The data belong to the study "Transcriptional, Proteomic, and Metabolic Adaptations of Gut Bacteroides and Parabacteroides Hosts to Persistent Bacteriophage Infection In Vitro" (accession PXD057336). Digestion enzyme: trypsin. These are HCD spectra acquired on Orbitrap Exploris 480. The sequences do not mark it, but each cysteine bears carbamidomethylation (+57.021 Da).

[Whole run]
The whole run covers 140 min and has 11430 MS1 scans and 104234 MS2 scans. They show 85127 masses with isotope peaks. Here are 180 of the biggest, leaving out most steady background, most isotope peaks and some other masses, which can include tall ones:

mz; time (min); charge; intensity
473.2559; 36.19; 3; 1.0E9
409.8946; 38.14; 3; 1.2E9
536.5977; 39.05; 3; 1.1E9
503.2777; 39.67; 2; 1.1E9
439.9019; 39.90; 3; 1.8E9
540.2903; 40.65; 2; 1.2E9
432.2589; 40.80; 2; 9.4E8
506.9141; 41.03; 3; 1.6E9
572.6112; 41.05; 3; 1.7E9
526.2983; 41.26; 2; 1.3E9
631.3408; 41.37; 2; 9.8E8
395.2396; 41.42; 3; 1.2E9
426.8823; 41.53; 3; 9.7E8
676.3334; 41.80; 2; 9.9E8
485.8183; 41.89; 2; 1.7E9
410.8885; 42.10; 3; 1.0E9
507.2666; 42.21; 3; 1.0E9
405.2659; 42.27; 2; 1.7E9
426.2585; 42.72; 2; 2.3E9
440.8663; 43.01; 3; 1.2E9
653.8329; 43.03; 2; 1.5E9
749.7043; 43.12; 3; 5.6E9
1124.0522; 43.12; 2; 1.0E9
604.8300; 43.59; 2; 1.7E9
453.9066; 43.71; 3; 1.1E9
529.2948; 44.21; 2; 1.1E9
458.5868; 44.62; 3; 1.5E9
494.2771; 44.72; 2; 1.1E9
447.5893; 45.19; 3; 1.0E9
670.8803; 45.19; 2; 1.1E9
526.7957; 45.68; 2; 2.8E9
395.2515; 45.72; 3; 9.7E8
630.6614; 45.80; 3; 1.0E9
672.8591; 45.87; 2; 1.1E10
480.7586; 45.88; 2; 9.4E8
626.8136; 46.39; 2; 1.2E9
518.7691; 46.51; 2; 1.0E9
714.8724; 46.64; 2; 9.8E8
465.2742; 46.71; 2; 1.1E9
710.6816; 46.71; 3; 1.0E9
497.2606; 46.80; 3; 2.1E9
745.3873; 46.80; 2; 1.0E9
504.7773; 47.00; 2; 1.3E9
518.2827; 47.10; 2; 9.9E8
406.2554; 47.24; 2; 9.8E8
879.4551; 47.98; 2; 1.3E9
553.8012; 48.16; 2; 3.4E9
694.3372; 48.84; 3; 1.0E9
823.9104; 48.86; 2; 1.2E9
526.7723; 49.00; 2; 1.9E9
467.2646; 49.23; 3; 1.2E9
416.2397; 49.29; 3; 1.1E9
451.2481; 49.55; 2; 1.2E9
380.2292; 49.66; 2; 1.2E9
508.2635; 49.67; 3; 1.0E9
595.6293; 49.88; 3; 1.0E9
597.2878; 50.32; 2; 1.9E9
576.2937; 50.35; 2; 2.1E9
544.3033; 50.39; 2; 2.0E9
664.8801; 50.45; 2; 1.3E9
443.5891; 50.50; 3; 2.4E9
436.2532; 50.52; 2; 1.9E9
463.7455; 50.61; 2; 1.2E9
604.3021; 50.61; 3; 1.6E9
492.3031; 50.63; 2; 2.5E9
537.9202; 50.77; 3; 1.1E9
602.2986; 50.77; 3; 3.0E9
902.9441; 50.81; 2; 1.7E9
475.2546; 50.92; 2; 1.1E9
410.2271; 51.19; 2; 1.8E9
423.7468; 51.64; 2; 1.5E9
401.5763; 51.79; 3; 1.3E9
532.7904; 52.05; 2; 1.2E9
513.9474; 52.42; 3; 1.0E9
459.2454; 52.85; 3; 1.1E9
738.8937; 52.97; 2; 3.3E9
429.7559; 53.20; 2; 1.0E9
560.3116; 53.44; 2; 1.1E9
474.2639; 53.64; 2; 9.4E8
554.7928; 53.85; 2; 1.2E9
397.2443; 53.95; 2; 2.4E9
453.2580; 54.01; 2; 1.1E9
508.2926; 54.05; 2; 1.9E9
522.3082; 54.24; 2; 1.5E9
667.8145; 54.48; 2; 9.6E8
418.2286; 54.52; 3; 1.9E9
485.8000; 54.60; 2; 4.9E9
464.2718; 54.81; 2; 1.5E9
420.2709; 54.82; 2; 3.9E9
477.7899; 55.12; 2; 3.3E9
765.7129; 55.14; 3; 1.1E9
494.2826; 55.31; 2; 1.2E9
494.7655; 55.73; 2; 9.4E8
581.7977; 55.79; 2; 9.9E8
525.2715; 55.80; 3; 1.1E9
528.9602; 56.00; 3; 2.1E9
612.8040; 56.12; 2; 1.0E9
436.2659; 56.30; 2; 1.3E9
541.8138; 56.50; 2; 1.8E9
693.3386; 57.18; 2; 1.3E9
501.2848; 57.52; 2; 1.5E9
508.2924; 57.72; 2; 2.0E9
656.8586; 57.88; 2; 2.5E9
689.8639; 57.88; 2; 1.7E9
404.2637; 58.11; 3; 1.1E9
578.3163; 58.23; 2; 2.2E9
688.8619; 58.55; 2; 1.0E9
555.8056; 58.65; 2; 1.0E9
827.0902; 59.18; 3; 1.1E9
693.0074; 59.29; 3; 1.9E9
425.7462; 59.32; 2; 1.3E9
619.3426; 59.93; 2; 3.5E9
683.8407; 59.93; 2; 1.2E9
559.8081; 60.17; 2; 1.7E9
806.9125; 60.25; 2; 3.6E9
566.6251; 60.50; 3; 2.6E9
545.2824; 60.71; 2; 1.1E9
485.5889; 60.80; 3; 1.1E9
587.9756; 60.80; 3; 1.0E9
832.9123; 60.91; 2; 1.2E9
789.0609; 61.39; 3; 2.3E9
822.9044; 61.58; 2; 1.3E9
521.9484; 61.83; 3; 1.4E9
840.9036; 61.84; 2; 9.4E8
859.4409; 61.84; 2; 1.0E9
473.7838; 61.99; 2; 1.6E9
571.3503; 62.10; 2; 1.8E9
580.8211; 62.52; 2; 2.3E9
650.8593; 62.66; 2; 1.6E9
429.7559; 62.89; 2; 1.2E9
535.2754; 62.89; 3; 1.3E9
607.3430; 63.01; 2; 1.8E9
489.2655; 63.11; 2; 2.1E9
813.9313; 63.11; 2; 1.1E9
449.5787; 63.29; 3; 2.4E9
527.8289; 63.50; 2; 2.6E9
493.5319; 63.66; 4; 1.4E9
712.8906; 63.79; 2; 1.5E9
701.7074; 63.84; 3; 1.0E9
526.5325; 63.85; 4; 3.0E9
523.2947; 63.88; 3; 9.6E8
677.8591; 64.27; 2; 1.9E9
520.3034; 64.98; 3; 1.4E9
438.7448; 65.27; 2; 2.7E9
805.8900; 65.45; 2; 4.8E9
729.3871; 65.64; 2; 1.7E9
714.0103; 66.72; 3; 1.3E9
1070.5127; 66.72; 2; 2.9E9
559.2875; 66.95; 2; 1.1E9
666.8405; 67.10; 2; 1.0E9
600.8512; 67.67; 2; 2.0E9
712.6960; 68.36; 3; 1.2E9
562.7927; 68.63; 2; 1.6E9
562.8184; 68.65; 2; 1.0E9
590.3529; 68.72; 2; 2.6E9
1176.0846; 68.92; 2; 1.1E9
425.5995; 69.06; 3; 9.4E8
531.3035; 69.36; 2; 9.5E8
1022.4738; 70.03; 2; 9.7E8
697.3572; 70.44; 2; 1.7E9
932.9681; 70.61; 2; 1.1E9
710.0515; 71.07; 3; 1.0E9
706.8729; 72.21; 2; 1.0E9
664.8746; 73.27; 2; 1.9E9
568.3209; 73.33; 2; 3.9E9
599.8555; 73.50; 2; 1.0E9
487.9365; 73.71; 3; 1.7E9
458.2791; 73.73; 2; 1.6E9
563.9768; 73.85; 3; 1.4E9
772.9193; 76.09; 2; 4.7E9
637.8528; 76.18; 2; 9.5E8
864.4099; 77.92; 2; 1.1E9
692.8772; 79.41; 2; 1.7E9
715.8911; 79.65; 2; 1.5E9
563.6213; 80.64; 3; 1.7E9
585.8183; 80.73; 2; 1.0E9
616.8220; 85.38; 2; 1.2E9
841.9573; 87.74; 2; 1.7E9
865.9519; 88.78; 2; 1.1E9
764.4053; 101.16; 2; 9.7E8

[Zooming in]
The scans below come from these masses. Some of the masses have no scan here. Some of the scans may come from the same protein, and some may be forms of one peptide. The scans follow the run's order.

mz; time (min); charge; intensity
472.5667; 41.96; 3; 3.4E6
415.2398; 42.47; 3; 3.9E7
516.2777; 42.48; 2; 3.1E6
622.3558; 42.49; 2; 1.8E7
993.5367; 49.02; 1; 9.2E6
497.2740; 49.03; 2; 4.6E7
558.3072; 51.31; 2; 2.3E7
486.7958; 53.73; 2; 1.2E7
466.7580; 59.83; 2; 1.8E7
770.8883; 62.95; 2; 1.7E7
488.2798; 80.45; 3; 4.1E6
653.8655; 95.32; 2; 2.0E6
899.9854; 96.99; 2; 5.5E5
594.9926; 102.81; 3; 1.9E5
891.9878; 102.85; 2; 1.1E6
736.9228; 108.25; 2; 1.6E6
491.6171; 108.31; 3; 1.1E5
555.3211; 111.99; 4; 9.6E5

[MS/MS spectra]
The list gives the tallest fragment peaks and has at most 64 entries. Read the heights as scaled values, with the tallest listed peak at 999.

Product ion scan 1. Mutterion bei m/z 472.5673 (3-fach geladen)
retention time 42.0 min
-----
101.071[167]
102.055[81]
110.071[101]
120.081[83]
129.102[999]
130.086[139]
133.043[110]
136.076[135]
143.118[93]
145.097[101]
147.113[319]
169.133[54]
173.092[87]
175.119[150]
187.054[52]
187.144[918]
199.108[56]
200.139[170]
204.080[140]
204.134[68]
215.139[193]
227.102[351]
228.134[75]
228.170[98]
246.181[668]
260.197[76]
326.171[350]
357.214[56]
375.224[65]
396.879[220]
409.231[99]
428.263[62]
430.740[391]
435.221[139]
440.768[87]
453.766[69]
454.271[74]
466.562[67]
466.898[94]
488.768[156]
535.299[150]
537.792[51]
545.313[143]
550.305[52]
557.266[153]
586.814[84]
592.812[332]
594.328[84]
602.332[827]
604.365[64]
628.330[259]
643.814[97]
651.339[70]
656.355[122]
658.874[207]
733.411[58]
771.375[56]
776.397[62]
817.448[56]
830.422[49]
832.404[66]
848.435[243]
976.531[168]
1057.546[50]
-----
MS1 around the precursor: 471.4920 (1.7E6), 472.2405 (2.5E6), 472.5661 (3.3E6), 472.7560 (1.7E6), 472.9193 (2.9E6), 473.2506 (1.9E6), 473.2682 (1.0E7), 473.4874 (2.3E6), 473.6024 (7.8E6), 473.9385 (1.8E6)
Labelled peaks: no ion series assigned
Candidates: unidentified

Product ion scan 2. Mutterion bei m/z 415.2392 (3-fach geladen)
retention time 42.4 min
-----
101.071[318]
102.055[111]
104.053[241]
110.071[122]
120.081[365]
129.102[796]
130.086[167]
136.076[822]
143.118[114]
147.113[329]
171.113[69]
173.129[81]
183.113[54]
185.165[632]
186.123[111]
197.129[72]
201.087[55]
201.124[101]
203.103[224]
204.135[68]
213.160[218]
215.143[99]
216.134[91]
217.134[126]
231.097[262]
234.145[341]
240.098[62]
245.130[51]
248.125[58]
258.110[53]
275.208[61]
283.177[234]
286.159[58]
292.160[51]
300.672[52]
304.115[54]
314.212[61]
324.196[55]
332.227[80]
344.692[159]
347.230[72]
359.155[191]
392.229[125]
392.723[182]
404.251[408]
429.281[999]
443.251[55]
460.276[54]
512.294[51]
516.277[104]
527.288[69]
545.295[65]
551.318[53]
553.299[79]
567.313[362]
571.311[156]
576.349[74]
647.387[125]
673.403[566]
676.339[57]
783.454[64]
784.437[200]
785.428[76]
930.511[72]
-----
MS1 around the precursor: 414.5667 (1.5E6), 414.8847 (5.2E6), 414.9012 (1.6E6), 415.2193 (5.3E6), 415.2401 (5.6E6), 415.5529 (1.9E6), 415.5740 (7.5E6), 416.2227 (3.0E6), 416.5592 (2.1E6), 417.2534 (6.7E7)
Labelled peaks: 147.113 (y1 +K) | 275.208 (y2 +K) | 332.227 (y3 +G) | 429.281 (y4 +P) | 215.143 (y4^2) | 576.349 (y5 +F) | 673.403 (y6 +P) | 930.511 (y8 +EQ) | 516.277 (y9^2 +T) | 213.160 (b2 +IV) | 314.212 (b3 +T) | 443.251 (b4 +E) | 571.311 (b5 +Q) | 129.102 (y1-H2O) | 130.086 (y1-NH3) | 784.437 (y7-NH3) | 392.723 (y7-NH3^2) | 553.299 (b5-H2O) | 185.165 (a2) | 283.177 (int PGK) | 359.155 (int TEQ) | 101.071 (immonium Q) | 102.055 (immonium E) | 120.081 (immonium F)
Candidates:
  IVTEQPFPGKK, 0.99
From: Acetylxylan esterase (axeA1_1, A0A6N2RGE6, Bacteroides intestinalis)
Probable co-eluting peptide: IKSESMYGLSK (3+, m/z 414.88): 234.145 (y2) | 347.230 (y3) | 404.251 (y4) | 545.295 (b5) | 567.313 (y5)

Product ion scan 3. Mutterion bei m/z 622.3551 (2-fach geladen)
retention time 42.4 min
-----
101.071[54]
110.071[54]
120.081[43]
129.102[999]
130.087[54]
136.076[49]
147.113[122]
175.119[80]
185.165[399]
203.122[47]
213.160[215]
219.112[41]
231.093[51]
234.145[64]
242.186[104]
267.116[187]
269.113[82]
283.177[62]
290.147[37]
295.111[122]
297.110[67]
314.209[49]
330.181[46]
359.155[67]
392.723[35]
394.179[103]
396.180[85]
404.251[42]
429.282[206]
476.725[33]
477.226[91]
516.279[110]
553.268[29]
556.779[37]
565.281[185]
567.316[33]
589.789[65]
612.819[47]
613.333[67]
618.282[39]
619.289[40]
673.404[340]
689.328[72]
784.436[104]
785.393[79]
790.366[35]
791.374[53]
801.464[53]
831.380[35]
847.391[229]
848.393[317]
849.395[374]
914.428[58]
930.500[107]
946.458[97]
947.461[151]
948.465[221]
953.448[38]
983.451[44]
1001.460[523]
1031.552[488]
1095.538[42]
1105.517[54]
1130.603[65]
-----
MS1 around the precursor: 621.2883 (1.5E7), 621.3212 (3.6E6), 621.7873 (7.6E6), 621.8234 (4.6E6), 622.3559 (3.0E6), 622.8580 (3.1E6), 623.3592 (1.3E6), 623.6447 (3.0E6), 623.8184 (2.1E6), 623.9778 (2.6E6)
The same neutral mass as scan 2, in a different charge state and at about the same time. The peaks in common include scan 2's b2, b3, y1, y4, y6, y8 and y9^2.
Labelled peaks: 147.113 (y1 +K) | 429.282 (y4 +PGK) | 673.404 (y6 +PF) | 801.464 (y7 +Q) | 930.500 (y8 +E) | 1031.552 (y9 +T) | 516.279 (y9^2) | 213.160 (b2 +IV) | 314.209 (b3 +T) | 129.102 (y1-H2O) | 130.087 (y1-NH3) | 784.436 (y7-NH3) | 392.723 (y7-NH3^2) | 185.165 (a2) | 283.177 (int PGK) | 359.155 (int TEQ) | 101.071 (immonium Q) | 120.081 (immonium F)
Candidates:
  IVTEQPFPGKK, 0.99
From: Acetylxylan esterase (axeA1_1, A0A6N2RGE6, Bacteroides intestinalis)
Probable co-eluting peptide: M(+15.99)FVGTAAQEDR (2+, m/z 620.79): 175.119 (y1) | 290.147 (y2) | 295.111 (b2) | 394.179 (b3) | 618.282 (y5) | 790.366 (y7) | 847.391 (y8) | 946.458 (y9)

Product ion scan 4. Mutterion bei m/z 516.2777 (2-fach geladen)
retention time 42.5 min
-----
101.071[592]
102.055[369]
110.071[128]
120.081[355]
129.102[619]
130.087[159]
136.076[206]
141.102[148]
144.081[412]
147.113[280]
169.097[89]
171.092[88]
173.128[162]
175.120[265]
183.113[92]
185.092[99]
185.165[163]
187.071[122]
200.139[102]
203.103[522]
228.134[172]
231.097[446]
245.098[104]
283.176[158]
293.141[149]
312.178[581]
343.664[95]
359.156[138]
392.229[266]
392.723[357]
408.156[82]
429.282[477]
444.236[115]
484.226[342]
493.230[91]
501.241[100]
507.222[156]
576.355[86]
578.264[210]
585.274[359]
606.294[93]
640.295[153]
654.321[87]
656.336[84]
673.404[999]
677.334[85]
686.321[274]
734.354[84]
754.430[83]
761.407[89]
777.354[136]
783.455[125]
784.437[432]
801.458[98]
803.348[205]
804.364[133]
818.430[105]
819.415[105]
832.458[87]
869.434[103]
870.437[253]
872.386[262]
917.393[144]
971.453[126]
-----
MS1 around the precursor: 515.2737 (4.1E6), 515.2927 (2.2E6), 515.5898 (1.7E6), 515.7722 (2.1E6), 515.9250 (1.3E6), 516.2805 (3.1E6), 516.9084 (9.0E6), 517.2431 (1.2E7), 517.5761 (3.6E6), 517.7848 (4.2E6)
Against scan 3, this peptide measures about 212.15 Da lighter. The peaks in common include scan 3's y1, y4, y6 and y7.
Labelled peaks: 147.113 (y1 +K) | 429.282 (y4 +PGK) | 576.355 (y5 +F) | 673.404 (y6 +P) | 801.458 (y7 +Q) | 231.097 (b2 +TE) | 359.156 (b3 +Q) | 129.102 (y1-H2O) | 130.087 (y1-NH3) | 784.437 (y7-NH3) | 392.723 (y7-NH3^2) | 203.103 (a2) | 283.176 (int PGK) | 101.071 (immonium Q) | 102.055 (immonium E) | 120.081 (immonium F)
Candidates:
  TEQPFPGKK, 0.99
From: Acetylxylan esterase (axeA1_1, A0A6N2RGE6, Bacteroides intestinalis)

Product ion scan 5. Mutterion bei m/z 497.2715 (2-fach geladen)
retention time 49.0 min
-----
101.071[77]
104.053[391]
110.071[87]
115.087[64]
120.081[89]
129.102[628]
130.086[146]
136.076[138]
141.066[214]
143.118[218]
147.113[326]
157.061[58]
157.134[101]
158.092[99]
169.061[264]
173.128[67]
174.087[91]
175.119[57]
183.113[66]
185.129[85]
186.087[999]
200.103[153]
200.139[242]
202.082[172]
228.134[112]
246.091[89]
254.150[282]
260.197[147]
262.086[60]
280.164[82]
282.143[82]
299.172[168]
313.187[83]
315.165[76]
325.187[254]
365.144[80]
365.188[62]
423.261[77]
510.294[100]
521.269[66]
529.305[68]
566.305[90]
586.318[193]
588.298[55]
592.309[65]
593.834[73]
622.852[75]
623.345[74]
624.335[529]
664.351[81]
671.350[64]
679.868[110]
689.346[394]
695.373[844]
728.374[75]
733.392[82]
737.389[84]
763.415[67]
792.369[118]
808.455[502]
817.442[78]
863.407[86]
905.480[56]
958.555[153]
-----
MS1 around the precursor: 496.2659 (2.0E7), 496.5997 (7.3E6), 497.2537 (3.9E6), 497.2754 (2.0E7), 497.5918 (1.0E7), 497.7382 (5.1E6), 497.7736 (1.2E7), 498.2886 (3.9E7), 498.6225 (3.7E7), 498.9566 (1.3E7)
Labelled peaks: 147.113 (y1 +K) | 260.197 (y2 +L) | 423.261 (y3 +Y) | 510.294 (y4 +S) | 624.335 (y5 +N) | 695.373 (y6 +A) | 808.455 (y7 +L) | 186.087 (b2 +AN) | 299.172 (b3 +L) | 129.102 (y1-H2O) | 130.086 (y1-NH3) | 905.480 (y8-NH3) | 169.061 (b2-NH3) | 282.143 (b3-NH3) | 158.092 (a2) | 157.134 (int LA-CO) | 174.087 (int NS-CO) | 185.129 (int LA) | 200.139 (int NL-CO) | 202.082 (int NS) | 228.134 (int NL) | 365.144 (int NSY) | 136.076 (immonium Y)
Candidates:
  ANLANSYLK, 0.99
From: Acetylxylan esterase (axeA1_1, A0A6N2RGE6, Bacteroides intestinalis)

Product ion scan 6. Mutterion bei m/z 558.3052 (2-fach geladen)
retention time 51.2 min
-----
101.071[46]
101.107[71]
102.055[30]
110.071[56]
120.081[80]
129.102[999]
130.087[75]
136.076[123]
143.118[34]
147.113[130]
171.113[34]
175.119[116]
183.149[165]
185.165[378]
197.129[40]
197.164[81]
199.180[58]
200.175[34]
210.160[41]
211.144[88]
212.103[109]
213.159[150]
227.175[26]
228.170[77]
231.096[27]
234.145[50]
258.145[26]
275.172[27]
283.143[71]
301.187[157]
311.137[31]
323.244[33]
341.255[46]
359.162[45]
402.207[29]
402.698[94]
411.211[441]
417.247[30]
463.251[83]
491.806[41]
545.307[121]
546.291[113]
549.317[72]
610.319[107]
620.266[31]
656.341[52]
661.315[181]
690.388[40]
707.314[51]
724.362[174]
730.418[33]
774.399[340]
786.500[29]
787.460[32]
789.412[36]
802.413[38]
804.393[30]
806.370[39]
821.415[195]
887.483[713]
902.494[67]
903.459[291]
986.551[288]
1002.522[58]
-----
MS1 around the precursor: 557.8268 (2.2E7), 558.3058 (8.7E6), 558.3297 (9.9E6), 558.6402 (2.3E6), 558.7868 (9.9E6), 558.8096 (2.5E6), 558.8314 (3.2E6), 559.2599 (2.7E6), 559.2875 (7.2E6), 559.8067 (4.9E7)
Compared with scan 3, the neutral mass is about 128.10 Da lighter. The peaks in common include scan 3's b2 and y1. Moved by the same mass: scan 3's y4 to 301.187 (y3 here), y6 to 545.307 (y5 here), y8 to 802.413 (y7 here), y9 to 903.459 (y8 here).
Labelled peaks: 147.113 (y1 +K) | 301.187 (y3 +PG) | 545.307 (y5 +PF) | 802.413 (y7 +EQ) | 903.459 (y8 +T) | 1002.522 (y9 +V) | 213.159 (b2 +IV) | 129.102 (y1-H2O) | 130.087 (y1-NH3) | 656.341 (y6-NH3) | 185.165 (a2) | 101.071 (immonium Q) | 101.107 (immonium K) | 102.055 (immonium E) | 120.081 (immonium F)
Candidates:
  IVTEQPFPGK, 0.90
From: Acetylxylan esterase (axeA1_1, A0A6N2RGE6, Bacteroides intestinalis)
Probable co-eluting peptide: KVILDEIER (2+, m/z 557.83): 175.119 (y1) | 228.170 (b2) | 341.255 (b3) | 417.247 (y3) | 546.291 (y4) | 661.315 (y5) | 774.399 (y6) | 887.483 (y7) | 986.551 (y8)

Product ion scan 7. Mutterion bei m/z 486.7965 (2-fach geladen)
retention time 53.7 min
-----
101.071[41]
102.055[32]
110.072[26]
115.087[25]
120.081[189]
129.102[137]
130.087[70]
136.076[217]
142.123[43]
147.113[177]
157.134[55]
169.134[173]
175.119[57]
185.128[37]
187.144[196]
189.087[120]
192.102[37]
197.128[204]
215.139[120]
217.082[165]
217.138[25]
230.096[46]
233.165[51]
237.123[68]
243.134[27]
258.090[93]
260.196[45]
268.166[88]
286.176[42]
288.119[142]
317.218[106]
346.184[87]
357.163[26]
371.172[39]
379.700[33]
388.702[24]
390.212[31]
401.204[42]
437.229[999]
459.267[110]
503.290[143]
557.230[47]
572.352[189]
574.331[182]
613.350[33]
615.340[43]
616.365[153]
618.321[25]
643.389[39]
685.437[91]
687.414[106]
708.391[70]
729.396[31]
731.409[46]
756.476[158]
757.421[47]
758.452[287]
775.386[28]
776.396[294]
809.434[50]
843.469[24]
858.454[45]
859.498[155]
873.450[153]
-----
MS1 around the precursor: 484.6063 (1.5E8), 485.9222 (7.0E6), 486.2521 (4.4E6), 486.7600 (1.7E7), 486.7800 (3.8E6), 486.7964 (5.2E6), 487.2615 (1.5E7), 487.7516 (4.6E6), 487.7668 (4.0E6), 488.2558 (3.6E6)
Labelled peaks: 175.119 (y1 +R) | 390.212 (y3 +QS) | 503.290 (y4 +L) | 574.331 (y5 +A) | 687.414 (y6 +L) | 758.452 (y7 +A) | 859.498 (y8 +T) | 215.139 (b2 +IT) | 286.176 (b3 +A) | 197.128 (b2-H2O) | 268.166 (b3-H2O) | 187.144 (a2) | 101.071 (immonium Q)
Candidates:
  ITALALQSR, 0.99
From: RagB/SusD family nutrient uptake outer membrane protein (DWW10_16500, A0A412Y1P5, Bacteroides intestinalis)
Probable co-eluting peptide: VPCIADGIK (2+, m/z 486.76): 147.113 (y1) | 260.196 (y2) | 317.218 (y3) | 616.365 (y6) | 776.396 (y7) | 873.450 (y8)

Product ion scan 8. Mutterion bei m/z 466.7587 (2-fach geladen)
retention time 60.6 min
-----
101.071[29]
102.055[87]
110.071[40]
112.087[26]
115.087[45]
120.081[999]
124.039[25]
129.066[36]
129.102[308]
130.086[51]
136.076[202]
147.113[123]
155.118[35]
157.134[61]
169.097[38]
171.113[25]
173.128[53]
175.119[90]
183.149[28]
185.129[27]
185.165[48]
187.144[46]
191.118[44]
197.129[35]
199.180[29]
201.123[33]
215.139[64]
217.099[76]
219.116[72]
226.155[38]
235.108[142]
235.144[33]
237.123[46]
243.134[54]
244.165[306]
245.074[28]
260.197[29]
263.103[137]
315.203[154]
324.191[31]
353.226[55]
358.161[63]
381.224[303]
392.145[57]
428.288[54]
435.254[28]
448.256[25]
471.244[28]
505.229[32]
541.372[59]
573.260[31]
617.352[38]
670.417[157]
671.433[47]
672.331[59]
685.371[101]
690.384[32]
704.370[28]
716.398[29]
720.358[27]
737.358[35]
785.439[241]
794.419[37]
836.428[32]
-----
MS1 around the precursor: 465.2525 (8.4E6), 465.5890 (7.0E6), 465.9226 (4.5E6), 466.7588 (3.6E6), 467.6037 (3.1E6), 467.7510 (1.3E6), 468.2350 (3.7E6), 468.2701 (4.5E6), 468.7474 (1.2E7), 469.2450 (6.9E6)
Labelled peaks: 147.113 (y1 +K) | 244.165 (y2 +P) | 315.203 (y3 +A) | 428.288 (y4 +I) | 541.372 (y5 +L) | 670.417 (y6 +E) | 785.439 (y7 +D) | 263.103 (b2 +FD) | 392.145 (b3 +E) | 505.229 (b4 +L) | 129.102 (y1-H2O) | 130.086 (y1-NH3) | 226.155 (y2-H2O) | 235.108 (a2) | 157.134 (int IA-CO) | 169.097 (int AP) | 185.129 (int IA) | 215.139 (int EL-CO) | 243.134 (int EL) | 358.161 (int DEL) | 471.244 (int DELI) | 102.055 (immonium E) | 120.081 (immonium F)
Candidates:
  FDELIAPK, 0.99
From: Xylulose kinase (xylB_1, A0A6N2SP72, Bacteroides intestinalis)

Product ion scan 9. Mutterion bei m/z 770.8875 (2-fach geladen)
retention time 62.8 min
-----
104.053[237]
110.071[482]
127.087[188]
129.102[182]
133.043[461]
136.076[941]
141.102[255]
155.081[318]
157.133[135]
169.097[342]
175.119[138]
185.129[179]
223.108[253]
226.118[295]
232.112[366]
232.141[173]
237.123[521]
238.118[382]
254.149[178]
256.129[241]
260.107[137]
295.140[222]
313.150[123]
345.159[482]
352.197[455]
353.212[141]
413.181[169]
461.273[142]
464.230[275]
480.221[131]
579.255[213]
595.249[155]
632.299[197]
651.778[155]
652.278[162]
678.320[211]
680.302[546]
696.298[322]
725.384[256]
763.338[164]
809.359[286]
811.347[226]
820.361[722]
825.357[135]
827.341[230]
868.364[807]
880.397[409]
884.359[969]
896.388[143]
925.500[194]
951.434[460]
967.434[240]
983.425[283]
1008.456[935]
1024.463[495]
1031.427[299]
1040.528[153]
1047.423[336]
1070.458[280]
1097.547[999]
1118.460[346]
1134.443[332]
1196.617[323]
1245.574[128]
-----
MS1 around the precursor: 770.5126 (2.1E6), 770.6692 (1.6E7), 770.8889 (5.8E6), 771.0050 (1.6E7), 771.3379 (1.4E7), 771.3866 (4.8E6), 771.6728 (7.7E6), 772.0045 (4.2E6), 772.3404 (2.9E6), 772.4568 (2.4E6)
Labelled peaks: 461.273 (y5) | 725.384 (y7 +TY) | 925.500 (y9 +SI) | 1040.528 (y10 +N(+0.98)) | 1097.547 (y11 +G) | 1196.617 (y12 +V) | 185.129 (b2 +IA) | 345.159 (b3 +C) | 129.102 (y1-H2O) | 157.133 (a2) | 133.043 (immonium C(cam)) | 136.076 (immonium Y)
Candidates:
  IACVGN(+0.98)SITYGSGIK, 0.99
From: Acetylxylan esterase (axeA1_1, A0A6N2RGE6, Bacteroides intestinalis)

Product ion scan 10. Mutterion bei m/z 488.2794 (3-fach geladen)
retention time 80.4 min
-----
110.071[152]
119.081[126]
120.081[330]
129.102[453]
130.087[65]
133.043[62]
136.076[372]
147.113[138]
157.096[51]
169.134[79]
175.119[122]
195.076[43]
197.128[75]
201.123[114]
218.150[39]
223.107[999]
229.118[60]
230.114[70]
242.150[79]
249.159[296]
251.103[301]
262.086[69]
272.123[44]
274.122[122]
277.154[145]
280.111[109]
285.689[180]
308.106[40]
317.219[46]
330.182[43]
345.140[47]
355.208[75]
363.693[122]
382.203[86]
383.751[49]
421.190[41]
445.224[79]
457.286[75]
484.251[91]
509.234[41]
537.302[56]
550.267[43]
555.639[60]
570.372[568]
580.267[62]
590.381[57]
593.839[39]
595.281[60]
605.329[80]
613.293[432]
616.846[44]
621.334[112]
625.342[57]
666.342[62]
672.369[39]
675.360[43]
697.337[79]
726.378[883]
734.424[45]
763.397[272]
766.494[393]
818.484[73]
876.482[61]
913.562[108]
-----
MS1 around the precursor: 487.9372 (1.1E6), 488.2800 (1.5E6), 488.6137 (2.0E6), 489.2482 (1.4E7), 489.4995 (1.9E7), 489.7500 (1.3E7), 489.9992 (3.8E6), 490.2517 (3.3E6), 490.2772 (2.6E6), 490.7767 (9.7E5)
Labelled peaks: 175.119 (y1 +R) | 570.372 (y5) | 285.689 (y5^2) | 766.494 (y7 +PV) | 383.751 (y7^2) | 913.562 (y8 +F) | 457.286 (y8^2) | 537.302 (y9^2 +C) | 593.839 (y10^2 +L) | 277.154 (b2 +IY) | 550.267 (b4 +LC) | 697.337 (b5 +F) | 249.159 (a2) | 421.190 (int LCF) | 120.081 (immonium F) | 133.043 (immonium C(cam)) | 136.076 (immonium Y)
Candidates:
  IYLCFPVPAVKR, 0.99
From: Acetylxylan esterase (axeA1_1, A0A6N2RGE6, Bacteroides intestinalis)
Probable co-eluting peptide: TQDIKLPSFDGLK (3+, m/z 487.94): 147.113 (y1) | 230.114 (b2) | 317.219 (y3) | 345.140 (b3) | 666.342 (y6) | 763.397 (y7) | 876.482 (y8)

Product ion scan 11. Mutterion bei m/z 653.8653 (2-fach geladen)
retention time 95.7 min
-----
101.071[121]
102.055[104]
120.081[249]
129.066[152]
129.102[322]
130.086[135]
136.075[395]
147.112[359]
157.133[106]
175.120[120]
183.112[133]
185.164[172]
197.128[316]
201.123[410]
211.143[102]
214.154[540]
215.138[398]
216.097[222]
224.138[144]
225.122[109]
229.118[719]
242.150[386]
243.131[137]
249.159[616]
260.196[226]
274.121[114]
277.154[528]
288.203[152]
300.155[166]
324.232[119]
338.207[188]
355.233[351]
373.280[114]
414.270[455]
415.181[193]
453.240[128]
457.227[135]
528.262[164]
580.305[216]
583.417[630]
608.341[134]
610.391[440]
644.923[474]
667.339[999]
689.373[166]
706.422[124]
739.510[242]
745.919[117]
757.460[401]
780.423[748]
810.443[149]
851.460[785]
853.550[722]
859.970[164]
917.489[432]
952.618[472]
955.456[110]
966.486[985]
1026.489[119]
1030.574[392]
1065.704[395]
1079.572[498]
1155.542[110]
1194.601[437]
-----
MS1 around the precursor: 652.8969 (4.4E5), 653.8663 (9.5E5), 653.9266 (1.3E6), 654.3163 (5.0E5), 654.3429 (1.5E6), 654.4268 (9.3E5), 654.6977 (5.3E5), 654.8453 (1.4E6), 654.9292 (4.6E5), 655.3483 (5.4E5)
Against scan 10, this peptide measures about 156.10 Da lighter. Shared peaks include scan 10's b2. Moved by the same mass: that scan's y5 to 414.270 (y4 here), y7 to 610.391 (y6 here), y8 to 757.460 (y7 here).
Labelled peaks: 147.112 (y1 +K) | 414.270 (y4 +PAV) | 610.391 (y6 +PV) | 757.460 (y7 +F) | 917.489 (y8 +C) | 1030.574 (y9 +L) | 277.154 (b2 +IY) | 129.102 (y1-H2O) | 130.086 (y1-NH3) | 249.159 (a2) | 120.081 (immonium F) | 136.075 (immonium Y)
Candidates:
  IYLCFPVPAVK, 0.99
From: Acetylxylan esterase (axeA1_1, A0A6N2RGE6, Bacteroides intestinalis)
Probable co-eluting peptide: LDLDALSYELR (2+, m/z 654.34): 175.120 (y1) | 229.118 (b2) | 288.203 (y2) | 457.227 (b4) | 528.262 (b5) | 580.305 (y4) | 667.339 (y5) | 780.423 (y6) | 851.460 (y7) | 966.486 (y8) | 1079.572 (y9) | 1194.601 (y10)

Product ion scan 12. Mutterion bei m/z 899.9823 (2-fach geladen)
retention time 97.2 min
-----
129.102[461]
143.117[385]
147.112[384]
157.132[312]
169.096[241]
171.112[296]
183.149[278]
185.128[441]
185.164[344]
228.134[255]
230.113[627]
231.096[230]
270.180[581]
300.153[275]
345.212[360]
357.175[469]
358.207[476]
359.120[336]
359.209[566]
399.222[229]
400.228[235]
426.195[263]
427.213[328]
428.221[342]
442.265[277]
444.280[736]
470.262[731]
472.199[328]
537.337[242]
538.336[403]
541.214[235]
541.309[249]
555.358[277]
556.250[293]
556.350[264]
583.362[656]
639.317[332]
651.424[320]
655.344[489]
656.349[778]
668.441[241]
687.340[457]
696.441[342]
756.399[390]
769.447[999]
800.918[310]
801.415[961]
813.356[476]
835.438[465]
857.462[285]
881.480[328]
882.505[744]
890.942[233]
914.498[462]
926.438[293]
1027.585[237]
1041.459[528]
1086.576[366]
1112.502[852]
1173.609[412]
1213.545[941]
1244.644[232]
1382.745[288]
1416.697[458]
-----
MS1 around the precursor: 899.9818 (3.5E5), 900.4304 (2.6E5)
Labelled peaks: 147.112 (y1 +K) | 444.280 (y4 +PVT) | 769.447 (y7 +PID) | 1086.576 (y10 +GM(+15.99)L) | 1173.609 (y11 +S) | 1244.644 (y12 +A) | 1416.697 (y14 +GD) | 270.180 (b3 +VLG) | 129.102 (y1-H2O) | 756.399 (y15-H2O^2) | 185.164 (a2)
Candidates:
  VLGIGDASGM(+15.99)LPIDPVTK, 0.90
From: Xylulose kinase (xylB_1, A0A6N2SP72, Bacteroides intestinalis)
Probable co-eluting peptide: IAGDDLTADIQEYMSR (2+, m/z 899.42): 185.128 (b2) | 357.175 (b4) | 472.199 (b5) | 556.250 (y4) | 813.356 (y6) | 926.438 (y7) | 1041.459 (y8) | 1112.502 (y9) | 1213.545 (y10)

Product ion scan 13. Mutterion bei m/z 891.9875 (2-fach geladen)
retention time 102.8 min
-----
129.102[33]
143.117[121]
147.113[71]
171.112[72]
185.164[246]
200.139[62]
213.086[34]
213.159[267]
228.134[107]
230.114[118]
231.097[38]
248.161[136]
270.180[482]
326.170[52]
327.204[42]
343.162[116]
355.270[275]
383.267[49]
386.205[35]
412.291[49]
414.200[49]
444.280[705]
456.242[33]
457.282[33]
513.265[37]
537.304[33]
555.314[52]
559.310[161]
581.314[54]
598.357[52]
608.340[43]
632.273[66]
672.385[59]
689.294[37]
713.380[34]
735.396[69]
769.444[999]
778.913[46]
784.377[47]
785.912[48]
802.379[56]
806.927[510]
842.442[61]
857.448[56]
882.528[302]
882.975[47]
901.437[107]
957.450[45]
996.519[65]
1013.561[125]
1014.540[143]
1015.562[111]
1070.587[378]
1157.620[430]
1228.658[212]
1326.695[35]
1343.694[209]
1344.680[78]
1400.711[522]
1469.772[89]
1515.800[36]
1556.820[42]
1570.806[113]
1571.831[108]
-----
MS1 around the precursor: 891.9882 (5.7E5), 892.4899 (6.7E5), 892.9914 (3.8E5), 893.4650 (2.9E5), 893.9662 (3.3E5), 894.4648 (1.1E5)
Relative to scan 12, this peptide measures about 15.99 Da lighter. Recurring here: scan 12's b3, y1, y4 and y7. Moved by the same mass: that scan's y10 to 1070.587, y11 to 1157.620, y12 to 1228.658, y14 to 1400.711.
Labelled peaks: 147.113 (y1 +K) | 248.161 (y2 +T) | 444.280 (y4 +PV) | 559.310 (y5 +D) | 672.385 (y6 +I) | 769.444 (y7 +P) | 882.528 (y8 +L) | 1013.561 (y9 +M) | 1070.587 (y10 +G) | 1157.620 (y11 +S) | 1228.658 (y12 +A) | 1343.694 (y13 +D) | 1400.711 (y14 +G) | 1570.806 (y16 +GI) | 785.912 (y16^2) | 842.442 (y17^2 +L) | 213.159 (b2 +VL) | 270.180 (b3 +G) | 383.267 (b4 +I) | 555.314 (b6 +GD) | 713.380 (b8 +AS) | 901.437 (b10 +GM) | 1014.540 (b11 +L) | 129.102 (y1-H2O) | 537.304 (b6-H2O) | 608.340 (b7-H2O) | 996.519 (b11-H2O) | 185.164 (a2) | 355.270 (a4) | 882.975 (precursor-H2O^2) | 143.117 (int LG-CO) | 171.112 (int LG) | 213.086 (int DP) | 228.134 (int GIG) | 326.170 (int PID) | 343.162 (int GIGD)
Candidates:
  VLGIGDASGMLPIDPVTK, 0.99
From: Xylulose kinase (xylB_1, A0A6N2SP72, Bacteroides intestinalis)

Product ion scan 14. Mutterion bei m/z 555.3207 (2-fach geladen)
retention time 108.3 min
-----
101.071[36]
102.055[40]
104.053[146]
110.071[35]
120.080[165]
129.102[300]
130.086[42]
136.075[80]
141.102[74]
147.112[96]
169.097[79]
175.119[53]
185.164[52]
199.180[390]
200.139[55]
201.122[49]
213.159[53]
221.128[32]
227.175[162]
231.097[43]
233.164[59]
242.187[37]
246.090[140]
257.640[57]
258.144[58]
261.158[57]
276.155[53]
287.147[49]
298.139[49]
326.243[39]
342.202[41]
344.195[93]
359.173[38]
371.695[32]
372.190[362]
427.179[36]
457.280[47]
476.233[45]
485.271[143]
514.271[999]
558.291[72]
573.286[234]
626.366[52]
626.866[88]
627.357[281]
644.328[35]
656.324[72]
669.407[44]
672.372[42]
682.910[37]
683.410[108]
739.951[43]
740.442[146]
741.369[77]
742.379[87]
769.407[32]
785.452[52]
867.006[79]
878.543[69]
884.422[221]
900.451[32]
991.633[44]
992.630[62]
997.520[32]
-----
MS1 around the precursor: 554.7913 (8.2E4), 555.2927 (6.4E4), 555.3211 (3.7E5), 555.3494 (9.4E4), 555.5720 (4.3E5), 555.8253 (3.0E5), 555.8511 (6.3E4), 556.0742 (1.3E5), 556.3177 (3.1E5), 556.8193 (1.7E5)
Labelled peaks: no ion series assigned
Candidates: no reliable match

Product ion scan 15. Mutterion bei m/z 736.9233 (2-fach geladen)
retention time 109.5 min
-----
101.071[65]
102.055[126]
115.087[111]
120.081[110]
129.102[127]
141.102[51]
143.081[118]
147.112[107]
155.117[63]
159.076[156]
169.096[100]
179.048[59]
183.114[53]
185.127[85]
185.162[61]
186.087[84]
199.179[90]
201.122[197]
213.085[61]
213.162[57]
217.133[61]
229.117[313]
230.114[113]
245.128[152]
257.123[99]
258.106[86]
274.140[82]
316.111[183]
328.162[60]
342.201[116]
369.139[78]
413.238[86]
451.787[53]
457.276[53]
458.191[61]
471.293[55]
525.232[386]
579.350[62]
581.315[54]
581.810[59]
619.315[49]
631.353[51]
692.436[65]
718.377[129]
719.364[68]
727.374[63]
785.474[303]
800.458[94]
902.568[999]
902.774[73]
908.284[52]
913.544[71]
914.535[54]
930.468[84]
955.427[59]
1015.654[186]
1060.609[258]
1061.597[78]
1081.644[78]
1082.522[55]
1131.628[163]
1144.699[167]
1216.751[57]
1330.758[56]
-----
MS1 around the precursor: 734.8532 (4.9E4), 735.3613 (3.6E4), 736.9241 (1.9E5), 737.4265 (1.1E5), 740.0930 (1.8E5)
Labelled peaks: 147.112 (y1 +K) | 785.474 (y7) | 913.544 (y8 +Q) | 457.276 (y8^2) | 1060.609 (y9 +F) | 1131.628 (y10 +A) | 229.117 (b2 +DL) | 342.201 (b3 +L) | 413.238 (b4 +A) | 129.102 (y1-H2O) | 201.122 (a2) | 101.071 (immonium Q) | 120.081 (immonium F)
Candidates:
  DLLAFQPDIVTIK, 0.99
From: Acetylxylan esterase (axeA1_1, A0A6N2RGE6, Bacteroides intestinalis)

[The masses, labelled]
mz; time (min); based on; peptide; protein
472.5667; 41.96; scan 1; unknown; -
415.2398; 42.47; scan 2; IVTEQPFPGKK; Acetylxylan esterase (A0A6N2RGE6)
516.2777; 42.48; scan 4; TEQPFPGKK; Acetylxylan esterase (A0A6N2RGE6)
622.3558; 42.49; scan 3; IVTEQPFPGKK; Acetylxylan esterase (A0A6N2RGE6)
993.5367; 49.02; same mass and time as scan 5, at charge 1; ANLANSYLK; Acetylxylan esterase (A0A6N2RGE6)
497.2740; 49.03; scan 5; ANLANSYLK; Acetylxylan esterase (A0A6N2RGE6)
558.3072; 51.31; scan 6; IVTEQPFPGK; Acetylxylan esterase (A0A6N2RGE6)
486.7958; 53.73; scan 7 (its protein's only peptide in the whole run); ITALALQSR; RagB/SusD family nutrient uptake outer membrane protein (A0A412Y1P5) (rests on one peptide)
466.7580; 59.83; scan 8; FDELIAPK; Xylulose kinase (A0A6N2SP72)
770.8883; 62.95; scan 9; IACVGN(+0.98)SITYGSGIK; Acetylxylan esterase (A0A6N2RGE6)
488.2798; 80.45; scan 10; IYLCFPVPAVKR; Acetylxylan esterase (A0A6N2RGE6)
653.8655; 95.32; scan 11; IYLCFPVPAVK; Acetylxylan esterase (A0A6N2RGE6)
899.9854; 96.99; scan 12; VLGIGDASGM(+15.99)LPIDPVTK; Xylulose kinase (A0A6N2SP72)
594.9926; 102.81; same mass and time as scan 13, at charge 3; VLGIGDASGMLPIDPVTK; Xylulose kinase (A0A6N2SP72)
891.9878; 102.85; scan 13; VLGIGDASGMLPIDPVTK; Xylulose kinase (A0A6N2SP72)
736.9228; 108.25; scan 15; DLLAFQPDIVTIK; Acetylxylan esterase (A0A6N2RGE6)
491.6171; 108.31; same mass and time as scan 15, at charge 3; DLLAFQPDIVTIK; Acetylxylan esterase (A0A6N2RGE6)
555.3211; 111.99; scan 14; unknown; -

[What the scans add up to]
- Scans 2, 3, 4, 5, 6, 9, 10, 11 and 15: 8 peptides of Acetylxylan esterase (axeA1_1, A0A6N2RGE6, Bacteroides intestinalis). These scans cover residues 28-42, 89-101, 138-149, 221-231 and 476-484 of its 834 residues.
- Scans 8, 12 and 13: 2 peptides of Xylulose kinase (xylB_1, A0A6N2SP72, Bacteroides intestinalis). These scans cover residues 176-193 and 203-210 of its 532 residues.